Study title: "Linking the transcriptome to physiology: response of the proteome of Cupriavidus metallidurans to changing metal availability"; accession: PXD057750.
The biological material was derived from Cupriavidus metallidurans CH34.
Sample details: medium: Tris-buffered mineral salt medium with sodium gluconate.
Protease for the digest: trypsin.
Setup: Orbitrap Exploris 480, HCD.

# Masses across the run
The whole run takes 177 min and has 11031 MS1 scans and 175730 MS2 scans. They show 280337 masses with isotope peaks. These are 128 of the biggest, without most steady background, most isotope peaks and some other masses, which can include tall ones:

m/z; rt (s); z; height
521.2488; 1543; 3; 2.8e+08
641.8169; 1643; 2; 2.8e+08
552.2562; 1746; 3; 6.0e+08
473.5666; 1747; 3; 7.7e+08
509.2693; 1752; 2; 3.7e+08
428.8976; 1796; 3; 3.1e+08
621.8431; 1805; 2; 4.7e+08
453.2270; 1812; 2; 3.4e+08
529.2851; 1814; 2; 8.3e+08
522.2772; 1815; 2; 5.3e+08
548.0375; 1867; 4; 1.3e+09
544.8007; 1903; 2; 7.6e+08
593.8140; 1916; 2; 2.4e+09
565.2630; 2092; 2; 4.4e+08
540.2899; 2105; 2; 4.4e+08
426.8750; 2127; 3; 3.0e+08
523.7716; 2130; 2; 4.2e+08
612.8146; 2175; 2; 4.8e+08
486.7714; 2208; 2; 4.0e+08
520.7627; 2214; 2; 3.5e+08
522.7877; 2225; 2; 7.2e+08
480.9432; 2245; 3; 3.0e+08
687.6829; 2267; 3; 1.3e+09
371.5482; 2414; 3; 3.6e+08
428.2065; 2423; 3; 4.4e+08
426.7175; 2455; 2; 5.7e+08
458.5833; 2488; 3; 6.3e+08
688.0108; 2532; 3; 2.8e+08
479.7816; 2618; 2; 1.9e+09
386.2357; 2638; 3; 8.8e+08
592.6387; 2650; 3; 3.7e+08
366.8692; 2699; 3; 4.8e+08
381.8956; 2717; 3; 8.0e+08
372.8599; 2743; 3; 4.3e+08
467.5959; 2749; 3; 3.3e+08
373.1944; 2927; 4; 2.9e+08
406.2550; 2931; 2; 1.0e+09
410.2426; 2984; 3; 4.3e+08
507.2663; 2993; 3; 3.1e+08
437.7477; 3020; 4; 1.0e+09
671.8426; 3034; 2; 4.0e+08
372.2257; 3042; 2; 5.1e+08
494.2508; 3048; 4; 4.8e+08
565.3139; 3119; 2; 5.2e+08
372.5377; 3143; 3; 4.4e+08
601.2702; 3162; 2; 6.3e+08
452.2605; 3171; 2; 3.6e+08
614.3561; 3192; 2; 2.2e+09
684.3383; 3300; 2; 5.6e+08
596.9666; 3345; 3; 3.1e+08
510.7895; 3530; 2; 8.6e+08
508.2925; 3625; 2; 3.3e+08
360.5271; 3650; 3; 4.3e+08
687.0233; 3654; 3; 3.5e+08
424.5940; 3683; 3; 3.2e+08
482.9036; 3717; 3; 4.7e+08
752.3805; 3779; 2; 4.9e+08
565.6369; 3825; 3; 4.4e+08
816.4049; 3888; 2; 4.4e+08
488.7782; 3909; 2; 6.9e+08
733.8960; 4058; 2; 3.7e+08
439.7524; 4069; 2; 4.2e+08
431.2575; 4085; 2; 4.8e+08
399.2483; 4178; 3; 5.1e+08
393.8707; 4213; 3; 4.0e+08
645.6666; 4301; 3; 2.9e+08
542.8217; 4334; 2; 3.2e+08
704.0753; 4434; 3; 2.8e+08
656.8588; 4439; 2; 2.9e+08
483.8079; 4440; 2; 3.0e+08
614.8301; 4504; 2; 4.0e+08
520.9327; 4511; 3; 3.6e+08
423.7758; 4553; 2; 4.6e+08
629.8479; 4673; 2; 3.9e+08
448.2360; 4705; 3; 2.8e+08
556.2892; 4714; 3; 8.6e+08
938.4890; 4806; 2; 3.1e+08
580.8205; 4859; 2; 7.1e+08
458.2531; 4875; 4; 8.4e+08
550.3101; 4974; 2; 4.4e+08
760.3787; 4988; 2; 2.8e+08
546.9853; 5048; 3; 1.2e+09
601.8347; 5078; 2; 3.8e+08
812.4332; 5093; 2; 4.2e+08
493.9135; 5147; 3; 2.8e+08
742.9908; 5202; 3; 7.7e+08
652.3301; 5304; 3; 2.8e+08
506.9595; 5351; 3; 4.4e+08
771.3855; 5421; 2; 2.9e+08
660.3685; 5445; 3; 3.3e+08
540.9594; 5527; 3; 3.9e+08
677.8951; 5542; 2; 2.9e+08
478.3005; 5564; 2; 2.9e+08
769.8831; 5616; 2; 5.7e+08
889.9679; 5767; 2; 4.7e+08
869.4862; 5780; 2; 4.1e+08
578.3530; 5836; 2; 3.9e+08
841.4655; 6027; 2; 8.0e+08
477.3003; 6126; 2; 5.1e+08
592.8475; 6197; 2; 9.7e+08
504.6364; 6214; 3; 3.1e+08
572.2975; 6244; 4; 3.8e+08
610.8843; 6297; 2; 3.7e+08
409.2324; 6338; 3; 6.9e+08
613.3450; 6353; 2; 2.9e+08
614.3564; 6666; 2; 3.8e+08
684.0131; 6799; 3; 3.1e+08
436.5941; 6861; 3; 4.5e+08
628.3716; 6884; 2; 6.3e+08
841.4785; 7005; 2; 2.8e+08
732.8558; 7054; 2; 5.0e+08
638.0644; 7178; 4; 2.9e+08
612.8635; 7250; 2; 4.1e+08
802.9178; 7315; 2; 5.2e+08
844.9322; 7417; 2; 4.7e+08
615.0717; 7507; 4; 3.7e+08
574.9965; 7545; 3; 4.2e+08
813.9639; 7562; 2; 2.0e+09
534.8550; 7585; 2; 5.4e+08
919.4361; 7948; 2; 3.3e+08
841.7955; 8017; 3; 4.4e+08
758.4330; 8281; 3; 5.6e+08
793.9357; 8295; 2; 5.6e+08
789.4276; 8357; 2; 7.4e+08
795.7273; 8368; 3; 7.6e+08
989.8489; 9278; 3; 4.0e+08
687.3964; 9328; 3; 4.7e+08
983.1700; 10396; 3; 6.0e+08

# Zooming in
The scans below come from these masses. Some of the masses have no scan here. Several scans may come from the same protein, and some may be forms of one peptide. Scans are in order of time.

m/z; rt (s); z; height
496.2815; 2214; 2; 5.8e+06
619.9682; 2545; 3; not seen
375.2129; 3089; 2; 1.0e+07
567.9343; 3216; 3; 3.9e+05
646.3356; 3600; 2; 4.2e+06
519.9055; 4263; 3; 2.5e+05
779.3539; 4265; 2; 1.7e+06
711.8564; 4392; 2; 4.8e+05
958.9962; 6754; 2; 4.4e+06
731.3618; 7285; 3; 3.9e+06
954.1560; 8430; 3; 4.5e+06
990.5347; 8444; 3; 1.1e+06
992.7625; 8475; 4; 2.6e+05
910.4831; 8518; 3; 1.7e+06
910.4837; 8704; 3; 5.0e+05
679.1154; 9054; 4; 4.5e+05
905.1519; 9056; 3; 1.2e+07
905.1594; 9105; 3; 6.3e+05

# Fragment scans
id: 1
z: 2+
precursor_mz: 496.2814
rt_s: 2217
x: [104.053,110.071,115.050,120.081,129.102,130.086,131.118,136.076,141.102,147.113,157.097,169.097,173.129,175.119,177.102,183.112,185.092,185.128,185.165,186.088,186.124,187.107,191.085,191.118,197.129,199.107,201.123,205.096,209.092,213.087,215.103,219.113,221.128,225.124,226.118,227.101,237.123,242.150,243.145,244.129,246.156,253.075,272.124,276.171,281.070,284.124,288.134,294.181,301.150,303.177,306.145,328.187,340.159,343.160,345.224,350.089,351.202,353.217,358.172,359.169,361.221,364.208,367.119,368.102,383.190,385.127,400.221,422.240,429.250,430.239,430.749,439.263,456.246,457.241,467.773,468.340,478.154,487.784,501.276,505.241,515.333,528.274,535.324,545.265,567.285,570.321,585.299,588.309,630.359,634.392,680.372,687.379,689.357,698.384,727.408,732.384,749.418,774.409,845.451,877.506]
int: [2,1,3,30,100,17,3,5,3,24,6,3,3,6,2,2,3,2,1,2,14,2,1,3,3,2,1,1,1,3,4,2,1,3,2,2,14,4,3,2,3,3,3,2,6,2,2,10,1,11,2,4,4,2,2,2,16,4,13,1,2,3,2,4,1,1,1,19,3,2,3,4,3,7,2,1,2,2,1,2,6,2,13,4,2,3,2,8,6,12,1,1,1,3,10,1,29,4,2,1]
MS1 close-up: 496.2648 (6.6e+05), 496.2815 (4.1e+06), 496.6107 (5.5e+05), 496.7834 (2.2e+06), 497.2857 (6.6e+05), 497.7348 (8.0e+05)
Best candidate: GGKDVIAGFK
Estimated confidence: 0.99
Identified fragments: {"129.10": "y1-H2O+", "120.08": "immonium F", "749.42": "y7+", "147.11": "y1+", "422.24": "y4+", "130.09": "y1-NH3+", "351.20": "y3+", "535.32": "y5+", "358.17": "b4+", "634.39": "y6+", "294.18": "y2+", "457.24": "b5+", "242.15": "int IAG", "328.19": "int DVI", "340.16": "b4-H2O+", "439.26": "y8++", "243.15": "b3+", "115.05": "b2+", "430.75": "y8-NH3++", "570.32": "b6+", "698.38": "b8+", "467.77": "y9++", "226.12": "b3-NH3+", "276.17": "y2-H2O+", "845.45": "b9+", "877.51": "y8+", "680.37": "b8-H2O+", "301.15": "int GKD", "400.22": "int GKDV"}

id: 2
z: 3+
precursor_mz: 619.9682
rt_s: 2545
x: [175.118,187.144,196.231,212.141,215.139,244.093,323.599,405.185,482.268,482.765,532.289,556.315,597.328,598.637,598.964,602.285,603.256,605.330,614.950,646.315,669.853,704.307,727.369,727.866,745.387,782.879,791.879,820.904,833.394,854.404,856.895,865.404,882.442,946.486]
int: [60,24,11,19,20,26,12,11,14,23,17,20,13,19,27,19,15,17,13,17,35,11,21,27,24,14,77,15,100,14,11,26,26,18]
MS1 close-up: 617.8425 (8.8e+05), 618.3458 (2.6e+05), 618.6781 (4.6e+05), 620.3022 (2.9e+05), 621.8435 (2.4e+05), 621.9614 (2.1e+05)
Best candidate: KM(ox)EDEFVAAGYGVNRR
Estimated confidence: 0.90
Identified fragments: {"833.39": "b15-H2O++", "791.88": "y14++", "175.12": "y1+", "669.85": "y12++", "727.87": "y13++ M+1", "865.40": "y15++", "727.37": "y13++", "212.14": "b2-CH4SO+", "598.64": "p-CH4SO+++", "946.49": "y9-NH3+", "605.33": "y11++", "782.88": "y14-H2O++", "482.27": "y9++", "405.19": "b3+", "856.90": "y15-NH3++"}

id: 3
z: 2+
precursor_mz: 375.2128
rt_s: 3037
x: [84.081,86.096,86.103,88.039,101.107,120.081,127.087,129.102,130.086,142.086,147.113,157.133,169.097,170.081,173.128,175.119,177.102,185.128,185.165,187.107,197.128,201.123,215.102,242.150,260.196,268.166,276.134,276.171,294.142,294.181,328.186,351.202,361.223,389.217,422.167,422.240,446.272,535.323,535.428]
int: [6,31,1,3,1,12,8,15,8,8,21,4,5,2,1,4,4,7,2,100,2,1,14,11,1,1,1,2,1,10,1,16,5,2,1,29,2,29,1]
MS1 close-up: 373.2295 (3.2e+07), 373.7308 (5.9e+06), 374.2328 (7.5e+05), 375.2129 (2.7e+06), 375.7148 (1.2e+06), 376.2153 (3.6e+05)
Compared with scan 1, this peptide measures about 242.14 Da lighter. Recurring here: that scan's y1+, y2+, y3+, y4+ and y5+. Shifted by that mass: scan 1's b5+ to 215.10 (b2+ here), b6+ to 328.19 (b3+ here).
Best candidate: DVIAGFK
Estimated confidence: 0.99
Identified fragments: {"187.11": "a2+", "86.10": "immonium L/I", "422.24": "y4+", "535.32": "y5+", "147.11": "y1+", "351.20": "y3+", "129.10": "y1-H2O+", "215.10": "b2+", "120.08": "immonium F", "242.15": "int IAG", "294.18": "y2+", "130.09": "y1-NH3+", "185.13": "int IA", "84.08": "immonium K-NH3", "157.13": "int IA-CO", "88.04": "a1+", "276.17": "y2-H2O+", "389.22": "int IAGF", "276.13": "int AGF", "268.17": "y5++", "101.11": "immonium K", "328.19": "b3+"}

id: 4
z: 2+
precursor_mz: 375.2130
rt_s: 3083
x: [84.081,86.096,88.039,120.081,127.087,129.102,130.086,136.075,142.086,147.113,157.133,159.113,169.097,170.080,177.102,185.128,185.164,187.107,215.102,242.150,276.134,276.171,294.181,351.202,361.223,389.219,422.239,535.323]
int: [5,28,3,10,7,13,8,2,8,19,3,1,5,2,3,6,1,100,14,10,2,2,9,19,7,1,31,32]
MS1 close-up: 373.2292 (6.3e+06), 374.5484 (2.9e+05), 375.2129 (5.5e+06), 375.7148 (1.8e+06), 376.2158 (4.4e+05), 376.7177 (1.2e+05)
The same precursor as scan 3. The peaks in common include that scan's b2+, y1+, y2+, y3+, y4+ and y5+.
Best candidate: DVIAGFK
Estimated confidence: 0.99
Identified fragments: {"187.11": "a2+", "535.32": "y5+", "422.24": "y4+", "86.10": "immonium L/I", "147.11": "y1+", "351.20": "y3+", "215.10": "b2+", "129.10": "y1-H2O+", "242.15": "int IAG", "120.08": "immonium F", "294.18": "y2+", "130.09": "y1-NH3+", "185.13": "int IA", "84.08": "immonium K-NH3", "157.13": "int IA-CO", "88.04": "a1+", "276.17": "y2-H2O+", "276.13": "int AGF", "389.22": "int IAGF"}

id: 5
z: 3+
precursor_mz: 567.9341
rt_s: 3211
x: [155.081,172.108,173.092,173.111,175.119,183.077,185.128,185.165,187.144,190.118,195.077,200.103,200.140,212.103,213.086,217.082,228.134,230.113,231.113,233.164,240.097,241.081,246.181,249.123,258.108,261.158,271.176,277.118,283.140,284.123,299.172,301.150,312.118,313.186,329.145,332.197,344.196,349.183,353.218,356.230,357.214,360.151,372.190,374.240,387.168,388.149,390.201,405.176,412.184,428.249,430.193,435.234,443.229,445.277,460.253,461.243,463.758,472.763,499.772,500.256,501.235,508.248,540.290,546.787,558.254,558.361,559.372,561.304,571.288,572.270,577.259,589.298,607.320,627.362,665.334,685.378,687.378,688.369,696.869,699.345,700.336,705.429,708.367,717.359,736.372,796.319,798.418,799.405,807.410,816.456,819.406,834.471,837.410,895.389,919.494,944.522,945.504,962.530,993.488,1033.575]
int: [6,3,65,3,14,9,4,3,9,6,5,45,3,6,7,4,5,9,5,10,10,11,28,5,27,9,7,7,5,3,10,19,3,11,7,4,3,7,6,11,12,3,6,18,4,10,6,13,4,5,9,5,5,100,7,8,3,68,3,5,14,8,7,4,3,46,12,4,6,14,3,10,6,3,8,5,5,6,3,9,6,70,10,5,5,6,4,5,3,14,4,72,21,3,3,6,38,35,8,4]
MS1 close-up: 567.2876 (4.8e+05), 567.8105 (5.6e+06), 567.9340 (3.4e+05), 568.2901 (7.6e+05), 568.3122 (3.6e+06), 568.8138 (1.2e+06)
Best candidate: KM(ox)EDEFVAAGYGVNR
Estimated confidence: 0.90
Identified fragments: {"175.12": "y1+", "405.18": "b3+", "388.15": "b3-NH3+", "665.33": "y6+", "796.32": "b6+", "736.37": "y7+", "387.17": "b3-H2O+", "807.41": "y8+", "895.39": "b7+"}
Probably co-isolated: TAQEFIAQVK [z=2] - b2+ 173.09, y2+ 246.18, b3+ 301.15, y3+ 374.24, b4+ 430.19, y4+ 445.28, y5+ 558.36, b5+ 577.26, y6+ 705.43, y7+ 834.47, y8+ 962.53

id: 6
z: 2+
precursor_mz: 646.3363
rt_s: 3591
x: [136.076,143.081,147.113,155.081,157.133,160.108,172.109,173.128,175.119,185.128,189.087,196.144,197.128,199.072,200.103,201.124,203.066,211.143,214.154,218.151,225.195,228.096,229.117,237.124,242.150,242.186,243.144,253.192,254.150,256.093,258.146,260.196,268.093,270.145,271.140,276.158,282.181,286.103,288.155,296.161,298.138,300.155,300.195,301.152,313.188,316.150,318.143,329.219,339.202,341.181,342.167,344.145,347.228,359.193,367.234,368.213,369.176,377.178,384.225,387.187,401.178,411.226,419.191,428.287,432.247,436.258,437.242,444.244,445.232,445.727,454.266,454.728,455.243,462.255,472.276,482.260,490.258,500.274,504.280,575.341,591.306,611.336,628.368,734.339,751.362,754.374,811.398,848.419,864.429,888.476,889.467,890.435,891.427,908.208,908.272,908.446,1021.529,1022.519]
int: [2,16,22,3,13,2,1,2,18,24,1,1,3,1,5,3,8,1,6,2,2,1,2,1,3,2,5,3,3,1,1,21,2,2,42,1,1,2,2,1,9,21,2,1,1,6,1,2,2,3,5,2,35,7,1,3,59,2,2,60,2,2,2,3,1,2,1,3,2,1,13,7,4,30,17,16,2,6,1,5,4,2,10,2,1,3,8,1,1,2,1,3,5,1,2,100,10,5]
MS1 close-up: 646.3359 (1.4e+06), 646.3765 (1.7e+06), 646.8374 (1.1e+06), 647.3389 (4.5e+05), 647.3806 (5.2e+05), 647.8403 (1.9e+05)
Best candidate: AAQLPGYTLSDR
Estimated confidence: 0.99
Identified fragments: {"908.45": "y8+", "369.18": "y6-NH3++", "271.14": "b3+", "175.12": "y1+", "143.08": "b2+", "1021.53": "y9+", "298.14": "int LSD-H2O", "811.40": "y7+", "454.73": "y8++", "316.15": "int LSD", "243.14": "a3+", "891.43": "y8-NH3+", "591.31": "y5+", "890.44": "y8-H2O+", "754.37": "y6+", "384.23": "b4+", "377.18": "y3+", "136.08": "immonium Y", "339.20": "int QLP", "419.19": "int PGYT", "490.26": "y4+", "318.14": "int PGY", "445.73": "y8-H2O++", "313.19": "int AQL"}

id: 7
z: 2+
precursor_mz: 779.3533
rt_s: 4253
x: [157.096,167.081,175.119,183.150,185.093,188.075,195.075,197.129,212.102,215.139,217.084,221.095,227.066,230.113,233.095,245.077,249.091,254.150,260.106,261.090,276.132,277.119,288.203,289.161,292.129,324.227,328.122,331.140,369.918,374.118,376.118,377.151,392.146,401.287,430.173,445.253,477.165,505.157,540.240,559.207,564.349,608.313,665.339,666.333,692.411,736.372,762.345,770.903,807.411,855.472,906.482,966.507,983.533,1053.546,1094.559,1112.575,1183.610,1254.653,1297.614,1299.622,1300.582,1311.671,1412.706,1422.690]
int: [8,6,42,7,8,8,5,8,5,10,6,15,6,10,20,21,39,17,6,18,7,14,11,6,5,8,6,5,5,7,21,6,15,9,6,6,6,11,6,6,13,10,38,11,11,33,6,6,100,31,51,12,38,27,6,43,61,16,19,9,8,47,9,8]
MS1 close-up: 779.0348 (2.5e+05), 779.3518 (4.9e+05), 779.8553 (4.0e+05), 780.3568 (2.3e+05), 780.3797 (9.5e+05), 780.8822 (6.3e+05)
Relative to scan 5, the neutral mass is about 144.09 Da lighter. Shared peaks include that scan's y1+, y6+, y7+ and y8+. Shifted by that mass: scan 5's b3+ to 261.09 (b2+ here).
Best candidate: MEDEFVAAGYGVNR
Estimated confidence: 0.99
Identified fragments: {"807.41": "y8+", "906.48": "y9+", "175.12": "y1+", "665.34": "y6+", "736.37": "y7+", "1053.55": "y10+", "376.12": "b3+", "233.10": "a2+", "1297.61": "y12+", "261.09": "b2+", "392.15": "int DEF", "505.16": "b4+", "608.31": "y5+", "374.12": "int EDE", "445.25": "y4+", "477.17": "a4+", "289.16": "y2+", "292.13": "int AGY"}

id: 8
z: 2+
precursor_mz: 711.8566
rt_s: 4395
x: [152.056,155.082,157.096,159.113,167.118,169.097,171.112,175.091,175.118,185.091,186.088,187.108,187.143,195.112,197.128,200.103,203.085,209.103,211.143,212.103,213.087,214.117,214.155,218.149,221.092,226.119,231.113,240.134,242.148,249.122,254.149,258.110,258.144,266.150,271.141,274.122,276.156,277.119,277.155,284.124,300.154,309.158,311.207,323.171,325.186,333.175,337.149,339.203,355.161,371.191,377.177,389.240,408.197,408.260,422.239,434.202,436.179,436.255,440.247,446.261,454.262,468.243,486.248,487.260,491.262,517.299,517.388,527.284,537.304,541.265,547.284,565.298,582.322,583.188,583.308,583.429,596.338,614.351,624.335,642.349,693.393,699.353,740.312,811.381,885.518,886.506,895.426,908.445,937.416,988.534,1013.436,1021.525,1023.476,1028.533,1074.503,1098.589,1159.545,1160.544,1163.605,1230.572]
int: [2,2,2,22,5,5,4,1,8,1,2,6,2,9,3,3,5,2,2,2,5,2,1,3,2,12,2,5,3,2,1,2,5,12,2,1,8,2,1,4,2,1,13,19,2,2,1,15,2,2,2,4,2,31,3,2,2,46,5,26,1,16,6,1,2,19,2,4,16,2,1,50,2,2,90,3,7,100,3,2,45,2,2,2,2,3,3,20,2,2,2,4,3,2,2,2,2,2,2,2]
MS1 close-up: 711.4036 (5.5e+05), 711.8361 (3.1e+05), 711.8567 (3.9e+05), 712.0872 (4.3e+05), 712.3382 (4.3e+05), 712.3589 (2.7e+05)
Best candidate: MAAQLPGYTLSDR
Estimated confidence: 0.45
Close rivals: anything else [0.55]
Identified fragments: {"908.45": "y8+", "175.12": "y1+", "203.09": "b2+", "1021.53": "y9+", "1230.57": "b12-H2O+", "377.18": "y3+", "811.38": "y7+", "1028.53": "b10-H2O+", "274.12": "b3+", "175.09": "a2+"}

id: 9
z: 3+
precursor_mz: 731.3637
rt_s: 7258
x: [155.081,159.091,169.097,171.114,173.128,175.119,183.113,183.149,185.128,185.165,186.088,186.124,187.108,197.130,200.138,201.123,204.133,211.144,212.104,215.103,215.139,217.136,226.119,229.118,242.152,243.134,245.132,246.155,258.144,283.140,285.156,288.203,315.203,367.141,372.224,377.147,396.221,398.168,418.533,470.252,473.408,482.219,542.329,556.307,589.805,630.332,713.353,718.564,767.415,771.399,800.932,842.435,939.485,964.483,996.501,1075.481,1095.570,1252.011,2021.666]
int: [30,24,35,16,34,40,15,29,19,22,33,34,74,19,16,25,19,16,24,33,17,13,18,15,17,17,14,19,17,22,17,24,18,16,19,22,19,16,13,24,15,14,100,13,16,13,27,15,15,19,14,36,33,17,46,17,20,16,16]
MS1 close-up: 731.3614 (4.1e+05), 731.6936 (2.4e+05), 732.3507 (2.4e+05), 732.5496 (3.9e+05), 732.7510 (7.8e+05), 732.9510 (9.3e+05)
Best candidate: DVMYNDFIVVGPANDPANLK
Estimated confidence: 0.90
Identified fragments: {"542.33": "y5+", "187.11": "a2+", "996.50": "y10+", "842.44": "y8+", "215.10": "b2+", "939.49": "y9+", "470.25": "y9++", "283.14": "int PAN", "377.15": "int NDF", "1095.57": "y11+", "771.40": "y7+", "396.22": "int PANL", "226.12": "int GPA", "398.17": "int PAND"}

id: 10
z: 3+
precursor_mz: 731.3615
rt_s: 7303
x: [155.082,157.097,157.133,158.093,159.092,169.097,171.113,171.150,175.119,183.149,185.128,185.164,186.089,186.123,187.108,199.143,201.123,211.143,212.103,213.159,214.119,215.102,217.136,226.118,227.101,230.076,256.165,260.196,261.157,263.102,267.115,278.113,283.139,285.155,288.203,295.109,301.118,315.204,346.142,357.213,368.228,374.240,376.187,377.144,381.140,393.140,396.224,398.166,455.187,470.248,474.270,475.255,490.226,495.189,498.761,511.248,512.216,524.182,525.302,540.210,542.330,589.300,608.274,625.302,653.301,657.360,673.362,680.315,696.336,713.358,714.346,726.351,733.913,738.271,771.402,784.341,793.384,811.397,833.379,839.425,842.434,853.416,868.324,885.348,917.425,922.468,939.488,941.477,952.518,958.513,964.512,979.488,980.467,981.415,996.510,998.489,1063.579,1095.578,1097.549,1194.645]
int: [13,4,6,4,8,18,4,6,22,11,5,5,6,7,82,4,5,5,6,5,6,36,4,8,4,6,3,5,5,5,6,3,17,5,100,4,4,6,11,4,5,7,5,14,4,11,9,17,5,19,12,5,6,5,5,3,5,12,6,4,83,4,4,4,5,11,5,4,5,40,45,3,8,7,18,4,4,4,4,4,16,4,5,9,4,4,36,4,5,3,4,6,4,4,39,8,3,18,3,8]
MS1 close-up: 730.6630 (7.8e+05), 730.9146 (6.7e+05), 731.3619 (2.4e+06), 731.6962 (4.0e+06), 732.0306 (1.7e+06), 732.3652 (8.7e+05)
The same precursor as scan 9. Shared peaks include scan 9's b2+, y5+, y7+, y8+, y9+, y9++, y10+ and y11+.
Best candidate: DVMYNDFIVVGPANDPANLK
Estimated confidence: 0.99
Identified fragments: {"542.33": "y5+", "187.11": "a2+", "996.51": "y10+", "215.10": "b2+", "939.49": "y9+", "470.25": "y9++", "771.40": "y7+", "1095.58": "y11+", "169.10": "int PA", "283.14": "int PAN", "398.17": "int PAND", "842.43": "y8+", "377.14": "int NDF", "155.08": "int GP", "524.18": "int MYND", "393.14": "int YND", "657.36": "y6+", "346.14": "b3+", "396.22": "int PANL", "885.35": "b7+", "1194.65": "y12+", "226.12": "int GPA", "374.24": "y3+", "738.27": "b6+", "490.23": "int NDFI", "525.30": "y5-NH3+", "171.15": "int VV-CO", "267.12": "int MY-CO", "979.49": "y10-NH3+", "186.09": "int AN", "230.08": "int ND", "260.20": "y2+", "263.10": "int DF", "185.16": "int IV-CO", "376.19": "int DFI", "498.76": "y10++", "475.26": "int DFIV", "213.16": "int IV", "868.32": "b7-NH3+", "261.16": "int FI", "158.09": "int AN-CO", "922.47": "y9-NH3+", "540.21": "int YNDF", "357.21": "y3-NH3+", "295.11": "int MY", "157.10": "int VG", "199.14": "int VV", "278.11": "int YN", "256.17": "int VVG"}

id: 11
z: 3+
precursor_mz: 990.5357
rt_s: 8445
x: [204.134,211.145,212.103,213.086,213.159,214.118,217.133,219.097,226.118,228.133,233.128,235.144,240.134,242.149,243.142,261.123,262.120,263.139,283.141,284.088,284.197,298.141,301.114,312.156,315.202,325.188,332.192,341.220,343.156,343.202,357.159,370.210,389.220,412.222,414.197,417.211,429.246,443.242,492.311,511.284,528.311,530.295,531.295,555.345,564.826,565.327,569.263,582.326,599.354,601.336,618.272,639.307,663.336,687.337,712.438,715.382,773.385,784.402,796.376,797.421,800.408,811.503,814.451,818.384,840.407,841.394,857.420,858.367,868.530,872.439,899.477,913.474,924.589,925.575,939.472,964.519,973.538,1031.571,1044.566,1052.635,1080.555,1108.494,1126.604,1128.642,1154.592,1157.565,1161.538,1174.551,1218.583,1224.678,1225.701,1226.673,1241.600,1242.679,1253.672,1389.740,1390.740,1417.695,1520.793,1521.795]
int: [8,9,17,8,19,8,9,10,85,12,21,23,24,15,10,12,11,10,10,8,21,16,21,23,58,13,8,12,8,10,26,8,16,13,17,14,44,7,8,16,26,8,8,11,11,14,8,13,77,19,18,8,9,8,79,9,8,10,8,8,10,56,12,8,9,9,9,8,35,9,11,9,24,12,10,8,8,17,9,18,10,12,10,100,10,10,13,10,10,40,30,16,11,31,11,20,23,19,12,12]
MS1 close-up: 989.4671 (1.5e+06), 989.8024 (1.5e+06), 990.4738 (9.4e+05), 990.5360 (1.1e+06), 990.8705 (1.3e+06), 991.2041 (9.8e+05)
Best candidate: AK(cam)TGLAIVLQGDPQMFNPYGVIAVNPAK
Estimated confidence: 0.70
Close rivals: anything else [0.30]
Identified fragments: {"1128.64": "y11+", "226.12": "int PQ", "712.44": "b7+", "599.35": "b6+", "315.20": "y3+", "811.50": "b8+", "429.25": "y4+", "1224.68": "b12+", "868.53": "y9+", "1242.68": "y12+", "357.16": "int PQM", "528.31": "b5+", "240.13": "b2-NH3+", "924.59": "b9+", "1390.74": "y13+ M+1", "284.20": "int AIV", "301.11": "int QGD", "233.13": "int PY-CO", "1389.74": "y13+", "213.16": "int IV", "601.34": "int PYGVIA", "1052.64": "b10+", "618.27": "int PQMFN", "414.20": "int LQGD", "1031.57": "y10+", "212.10": "int NP", "511.28": "b5-NH3+", "242.15": "int LQ", "417.21": "int PYGV", "565.33": "y11++ M+1", "582.33": "b6-NH3+", "412.22": "y4-NH3+", "341.22": "int VLQ", "1521.80": "y14+ M+1", "261.12": "int PY", "1520.79": "y14+", "555.35": "b11++", "262.12": "int FN", "564.83": "y11++", "283.14": "int NPA", "213.09": "int DP", "530.30": "int PYGVI", "214.12": "int VN"}

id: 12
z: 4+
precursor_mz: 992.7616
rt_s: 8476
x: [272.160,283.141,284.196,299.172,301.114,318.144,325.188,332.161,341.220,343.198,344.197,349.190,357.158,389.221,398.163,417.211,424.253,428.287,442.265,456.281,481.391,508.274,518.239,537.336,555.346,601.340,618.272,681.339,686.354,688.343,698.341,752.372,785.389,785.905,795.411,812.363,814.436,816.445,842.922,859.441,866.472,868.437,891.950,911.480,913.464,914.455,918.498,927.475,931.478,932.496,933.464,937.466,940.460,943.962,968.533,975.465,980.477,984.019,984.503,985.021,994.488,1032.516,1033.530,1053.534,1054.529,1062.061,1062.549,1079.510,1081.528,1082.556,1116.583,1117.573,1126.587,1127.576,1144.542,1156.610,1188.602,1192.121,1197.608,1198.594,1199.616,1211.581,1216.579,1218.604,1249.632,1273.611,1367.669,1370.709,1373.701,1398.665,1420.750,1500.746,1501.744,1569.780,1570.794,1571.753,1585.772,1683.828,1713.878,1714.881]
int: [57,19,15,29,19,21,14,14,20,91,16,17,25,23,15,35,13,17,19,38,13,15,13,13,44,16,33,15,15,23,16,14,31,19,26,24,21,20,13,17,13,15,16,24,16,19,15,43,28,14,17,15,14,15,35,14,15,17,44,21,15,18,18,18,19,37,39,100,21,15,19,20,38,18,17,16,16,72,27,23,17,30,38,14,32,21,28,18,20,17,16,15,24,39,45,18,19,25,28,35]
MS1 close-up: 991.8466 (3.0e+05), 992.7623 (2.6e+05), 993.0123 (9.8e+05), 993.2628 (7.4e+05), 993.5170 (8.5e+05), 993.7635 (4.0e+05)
Best candidate: TGLAIVLQGDPQMFNPYGVIAVNPAK(cam)HPGINYADAMK
Estimated confidence: 0.35
Close rivals: anything else [0.65]
Identified fragments: {"1079.51": "y10+", "343.20": "b4+", "1192.12": "y22++", "272.16": "b3+", "1570.79": "y14+ M+1", "555.35": "b6+", "927.48": "y17++", "1569.78": "y14+", "456.28": "b5+", "1216.58": "y11+", "1062.06": "y20++", "968.53": "b10+", "417.21": "int PYGV", "618.27": "int PQMFN", "785.39": "y14++", "299.17": "int LQG", "357.16": "int PQM", "1683.83": "y15+", "812.36": "y7+", "318.14": "int PYG", "341.22": "int VLQ", "283.14": "int NPA", "301.11": "int QGD", "1053.53": "y20-NH3++", "1033.53": "y19++", "349.19": "y3+", "984.02": "y18++", "428.29": "a5+", "891.95": "y16++", "1500.75": "y27++", "284.20": "int AIV", "398.16": "y7-NH3++", "325.19": "b4-H2O+", "332.16": "y3-NH3+", "537.34": "b6-H2O+"}

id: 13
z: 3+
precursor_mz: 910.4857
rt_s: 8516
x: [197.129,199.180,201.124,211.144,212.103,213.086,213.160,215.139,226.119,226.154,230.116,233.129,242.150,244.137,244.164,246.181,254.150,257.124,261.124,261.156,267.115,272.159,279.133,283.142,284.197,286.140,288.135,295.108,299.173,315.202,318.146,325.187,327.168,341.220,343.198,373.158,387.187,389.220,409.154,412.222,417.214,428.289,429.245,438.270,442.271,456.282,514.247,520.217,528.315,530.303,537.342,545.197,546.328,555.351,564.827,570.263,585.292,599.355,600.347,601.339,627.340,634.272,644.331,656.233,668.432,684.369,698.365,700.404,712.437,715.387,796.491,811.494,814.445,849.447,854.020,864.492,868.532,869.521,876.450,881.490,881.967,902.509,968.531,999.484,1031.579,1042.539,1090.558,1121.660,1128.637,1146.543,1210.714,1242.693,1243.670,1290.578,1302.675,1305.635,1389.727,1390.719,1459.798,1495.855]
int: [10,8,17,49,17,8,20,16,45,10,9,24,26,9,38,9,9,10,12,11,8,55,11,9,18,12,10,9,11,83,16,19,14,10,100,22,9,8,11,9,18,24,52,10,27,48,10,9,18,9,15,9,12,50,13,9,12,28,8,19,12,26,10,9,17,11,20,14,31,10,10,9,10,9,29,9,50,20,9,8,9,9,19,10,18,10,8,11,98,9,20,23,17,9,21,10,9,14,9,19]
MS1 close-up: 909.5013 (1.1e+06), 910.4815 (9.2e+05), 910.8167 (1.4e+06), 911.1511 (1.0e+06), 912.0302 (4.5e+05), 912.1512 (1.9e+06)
Best candidate: TGLAIVLQGDPQM(ox)FNPYGVIAVNPAK
Estimated confidence: 0.98
Identified fragments: {"343.20": "b4+", "1128.64": "y11+", "315.20": "y3+", "272.16": "b3+", "429.25": "y4+", "868.53": "y9+", "555.35": "b6+", "456.28": "b5+", "226.12": "int PQ", "244.16": "a3+", "712.44": "y7+", "599.36": "y6+", "242.15": "int LQ", "233.13": "int PY-CO", "428.29": "a5+", "1242.69": "y12+", "213.16": "int IV", "325.19": "b4-H2O+", "968.53": "b10+", "284.20": "int AIV", "528.32": "y5+", "417.21": "int PYGV", "1031.58": "y10+", "212.10": "int NP", "201.12": "y2-NH3+", "668.43": "b7+", "318.15": "int PYG", "537.34": "b6-H2O+", "1390.72": "y13+ M+1", "564.83": "y11++", "261.12": "int PY", "409.15": "int M(ox)FN", "299.17": "int LQG", "438.27": "b5-H2O+", "796.49": "b8+", "341.22": "int VLQ", "1389.73": "y13+", "254.15": "b3-H2O+", "283.14": "int NPA", "412.22": "y4-NH3+", "811.49": "y8+", "213.09": "int DP"}

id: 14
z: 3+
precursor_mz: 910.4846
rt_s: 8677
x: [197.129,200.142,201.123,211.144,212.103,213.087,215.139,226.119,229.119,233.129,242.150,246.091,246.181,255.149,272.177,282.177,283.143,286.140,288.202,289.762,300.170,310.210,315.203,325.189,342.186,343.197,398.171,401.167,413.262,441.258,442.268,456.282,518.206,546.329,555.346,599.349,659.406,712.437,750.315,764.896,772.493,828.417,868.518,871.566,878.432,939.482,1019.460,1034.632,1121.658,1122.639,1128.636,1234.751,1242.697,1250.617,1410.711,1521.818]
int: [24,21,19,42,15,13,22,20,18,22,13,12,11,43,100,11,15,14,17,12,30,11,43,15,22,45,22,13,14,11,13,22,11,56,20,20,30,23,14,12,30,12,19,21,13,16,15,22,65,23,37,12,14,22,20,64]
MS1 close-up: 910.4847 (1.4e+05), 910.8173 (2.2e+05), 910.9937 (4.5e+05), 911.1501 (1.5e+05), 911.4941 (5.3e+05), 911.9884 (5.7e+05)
The same precursor as scan 13, but 3 min later. The peaks in common include scan 13's b5+, b6+, y3+, y6+, y7+, y9+, y11+ and y12+.
Best candidate: TGLAIVLQGDPQM(ox)FNPYGVIAVNPAK
Estimated confidence: 0.90
Identified fragments: {"343.20": "b4+", "315.20": "y3+", "1128.64": "y11+", "712.44": "y7+", "456.28": "b5+", "555.35": "b6+", "599.35": "y6+", "201.12": "y2-NH3+", "868.52": "y9+", "325.19": "b4-H2O+", "1242.70": "y12+", "242.15": "int GLA"}
Probably co-isolated: WLDDGLSYVIIGTAAVK [z=2] - y2+ 246.18, b2+ 300.17, y7+ 659.41, y8+ 772.49, y11+ 1121.66, y15+ 1521.82

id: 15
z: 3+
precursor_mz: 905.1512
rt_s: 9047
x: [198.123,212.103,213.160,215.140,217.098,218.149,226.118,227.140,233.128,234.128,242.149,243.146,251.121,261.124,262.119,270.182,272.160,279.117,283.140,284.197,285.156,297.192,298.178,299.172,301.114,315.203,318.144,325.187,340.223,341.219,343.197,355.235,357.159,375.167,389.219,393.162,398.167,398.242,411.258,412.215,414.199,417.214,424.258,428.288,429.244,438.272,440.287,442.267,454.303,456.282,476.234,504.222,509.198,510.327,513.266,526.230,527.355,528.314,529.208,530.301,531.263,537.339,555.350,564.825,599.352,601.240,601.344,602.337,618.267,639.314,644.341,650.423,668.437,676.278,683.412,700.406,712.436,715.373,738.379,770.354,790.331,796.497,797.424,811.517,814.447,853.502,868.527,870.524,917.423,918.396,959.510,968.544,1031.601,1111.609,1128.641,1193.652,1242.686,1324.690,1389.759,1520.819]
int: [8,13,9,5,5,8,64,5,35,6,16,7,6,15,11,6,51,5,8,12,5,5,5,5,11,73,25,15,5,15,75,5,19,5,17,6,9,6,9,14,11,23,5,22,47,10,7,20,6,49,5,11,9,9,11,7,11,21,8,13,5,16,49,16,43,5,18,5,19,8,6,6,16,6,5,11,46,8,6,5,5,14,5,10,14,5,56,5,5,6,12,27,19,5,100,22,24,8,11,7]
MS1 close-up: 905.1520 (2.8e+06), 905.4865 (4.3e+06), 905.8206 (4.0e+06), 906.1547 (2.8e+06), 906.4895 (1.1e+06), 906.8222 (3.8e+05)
Relative to scan 14, this peptide measures about 16.00 Da lighter. Recurring here: scan 14's b5+, b6+, y3+, y6+, y7+, y9+, y11+ and y12+.
Best candidate: TGLAIVLQGDPQMFNPYGVIAVNPAK
Estimated confidence: 0.99
Identified fragments: {"1128.64": "y11+", "343.20": "b4+", "315.20": "y3+", "226.12": "int PQ", "868.53": "y9+", "272.16": "b3+", "555.35": "b6+", "456.28": "b5+", "429.24": "y4+", "712.44": "y7+", "599.35": "y6+", "233.13": "int PY-CO", "968.54": "b10+", "318.14": "int PYG", "1242.69": "y12+", "417.21": "int PYGV", "1193.65": "b12+", "428.29": "a5+", "528.31": "y5+", "1031.60": "y10+", "618.27": "int PQMFN", "357.16": "int PQM", "242.15": "int LQ", "564.83": "y11++", "537.34": "b6-H2O+", "668.44": "b7+", "261.12": "int PY", "341.22": "int VLQ", "325.19": "b4-H2O+", "796.50": "b8+", "412.22": "y4-NH3+", "212.10": "int NP", "530.30": "int PYGVI", "284.20": "int AIV", "1389.76": "y13+", "262.12": "int FN", "414.20": "int LQGD", "301.11": "int QGD", "527.36": "a6+", "438.27": "b5-H2O+", "213.16": "int IV", "398.17": "int QGDP", "198.12": "int PQ-CO", "218.15": "y2+", "1324.69": "b13+", "283.14": "int NPA", "251.12": "int MF-CO", "398.24": "int VLQG", "270.18": "int GVI", "454.30": "int IVLQ", "393.16": "int MFN", "650.42": "b7-H2O+", "375.17": "int NPY", "299.17": "int LQG", "279.12": "int MF", "285.16": "int AVN", "1111.61": "y11-NH3+", "298.18": "y3-NH3+", "297.19": "y3-H2O+", "355.24": "int GLAI"}

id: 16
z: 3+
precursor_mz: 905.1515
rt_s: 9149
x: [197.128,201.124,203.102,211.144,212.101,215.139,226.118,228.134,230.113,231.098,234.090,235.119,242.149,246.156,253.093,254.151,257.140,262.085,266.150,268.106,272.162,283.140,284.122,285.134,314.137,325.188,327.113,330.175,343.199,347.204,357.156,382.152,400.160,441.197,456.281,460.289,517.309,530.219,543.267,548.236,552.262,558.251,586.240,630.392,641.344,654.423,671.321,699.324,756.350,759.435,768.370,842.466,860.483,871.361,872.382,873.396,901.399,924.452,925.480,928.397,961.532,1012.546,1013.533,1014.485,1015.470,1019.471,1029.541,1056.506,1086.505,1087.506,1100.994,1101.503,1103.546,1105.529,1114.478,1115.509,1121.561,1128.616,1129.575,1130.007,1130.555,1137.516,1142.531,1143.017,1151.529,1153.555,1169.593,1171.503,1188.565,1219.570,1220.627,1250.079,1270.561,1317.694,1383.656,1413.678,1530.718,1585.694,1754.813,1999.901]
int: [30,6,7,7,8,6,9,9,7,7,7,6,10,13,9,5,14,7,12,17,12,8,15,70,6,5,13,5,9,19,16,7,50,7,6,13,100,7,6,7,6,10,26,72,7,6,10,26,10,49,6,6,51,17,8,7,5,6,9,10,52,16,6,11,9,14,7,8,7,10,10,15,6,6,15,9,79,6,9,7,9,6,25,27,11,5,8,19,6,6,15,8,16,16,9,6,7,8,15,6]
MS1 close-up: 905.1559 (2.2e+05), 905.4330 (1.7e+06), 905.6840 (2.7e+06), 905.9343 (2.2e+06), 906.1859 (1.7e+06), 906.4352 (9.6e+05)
Same precursor as scan 15, but 2 min later. Recurring here: scan 15's b3+, b4+ and b5+.
Best candidate: TGLAIVLQGDPQMFNPYGVIAVNPAK
Estimated confidence: 0.60
Close rivals: anything else [0.40]
Identified fragments: {"272.16": "b3+", "1014.49": "y19-H2O++", "1129.58": "y21++", "343.20": "b4+", "456.28": "b5+", "201.12": "y2-NH3+", "254.15": "b3-H2O+", "325.19": "b4-H2O+"}
Probably co-isolated: FHDWLGDGWGVLFSHPADYTPVC(cam)TTELGLTAR [z=4] - y2+ 246.16, b2+ 285.13, y3+ 347.20, b3+ 400.16, y4+ 460.29, y5+ 517.31, b4+ 586.24, y6+ 630.39, b5+ 699.32, b6+ 756.35, y7+ 759.44, y8+ 860.48, b8+ 928.40, y9+ 961.53, b9+ 1114.48, y10+ 1121.56, b10+ 1171.50, y11+ 1220.63, b11+ 1270.56, b12+ 1383.66, b13+ 1530.72, b15+ 1754.81

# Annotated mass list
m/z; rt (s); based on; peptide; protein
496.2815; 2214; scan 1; GGKDVIAGFK; ABC-type tungstate transport system, permease component (Q1LPZ5)
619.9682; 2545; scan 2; KM(ox)EDEFVAAGYGVNRR; ABC-type tungstate transport system, permease component (Q1LPZ5)
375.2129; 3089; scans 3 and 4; DVIAGFK; ABC-type tungstate transport system, permease component (Q1LPZ5)
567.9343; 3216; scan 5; KM(ox)EDEFVAAGYGVNR; ABC-type tungstate transport system, permease component (Q1LPZ5)
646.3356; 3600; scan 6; AAQLPGYTLSDR; ABC-type tungstate transport system, permease component (Q1LPZ5)
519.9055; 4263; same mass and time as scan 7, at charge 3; MEDEFVAAGYGVNR; ABC-type tungstate transport system, permease component (Q1LPZ5)
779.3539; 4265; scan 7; MEDEFVAAGYGVNR; ABC-type tungstate transport system, permease component (Q1LPZ5)
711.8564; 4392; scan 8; MAAQLPGYTLSDR (only a guess); ABC-type tungstate transport system, permease component (Q1LPZ5), if the peptide is right
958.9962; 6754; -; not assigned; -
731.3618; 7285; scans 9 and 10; DVMYNDFIVVGPANDPANLK; ABC-type tungstate transport system, permease component (Q1LPZ5)
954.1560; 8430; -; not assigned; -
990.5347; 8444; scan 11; AK(cam)TGLAIVLQGDPQMFNPYGVIAVNPAK (uncertain); ABC-type tungstate transport system, permease component (Q1LPZ5), if the peptide is right
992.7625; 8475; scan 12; TGLAIVLQGDPQMFNPYGVIAVNPAK(cam)HPGINYADAMK (only a guess); ABC-type tungstate transport system, permease component (Q1LPZ5), if the peptide is right
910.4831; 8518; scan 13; TGLAIVLQGDPQM(ox)FNPYGVIAVNPAK; ABC-type tungstate transport system, permease component (Q1LPZ5)
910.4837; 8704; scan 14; TGLAIVLQGDPQM(ox)FNPYGVIAVNPAK; ABC-type tungstate transport system, permease component (Q1LPZ5)
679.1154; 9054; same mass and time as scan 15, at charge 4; TGLAIVLQGDPQMFNPYGVIAVNPAK; ABC-type tungstate transport system, permease component (Q1LPZ5)
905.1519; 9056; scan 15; TGLAIVLQGDPQMFNPYGVIAVNPAK; ABC-type tungstate transport system, permease component (Q1LPZ5)
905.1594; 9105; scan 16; TGLAIVLQGDPQMFNPYGVIAVNPAK (uncertain); ABC-type tungstate transport system, permease component (Q1LPZ5), if the peptide is right

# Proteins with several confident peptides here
- Scans 1, 2, 3, 4, 5, 6, 7, 9, 10, 13, 14 and 15: 8 peptides of ABC-type tungstate transport system, permease component (Rmet_0895, Q1LPZ5). These scans cover residues 97-142, 195-206 and 216-241 of its 284 residues. Scans 8, 11, 12 and 16 may belong here too.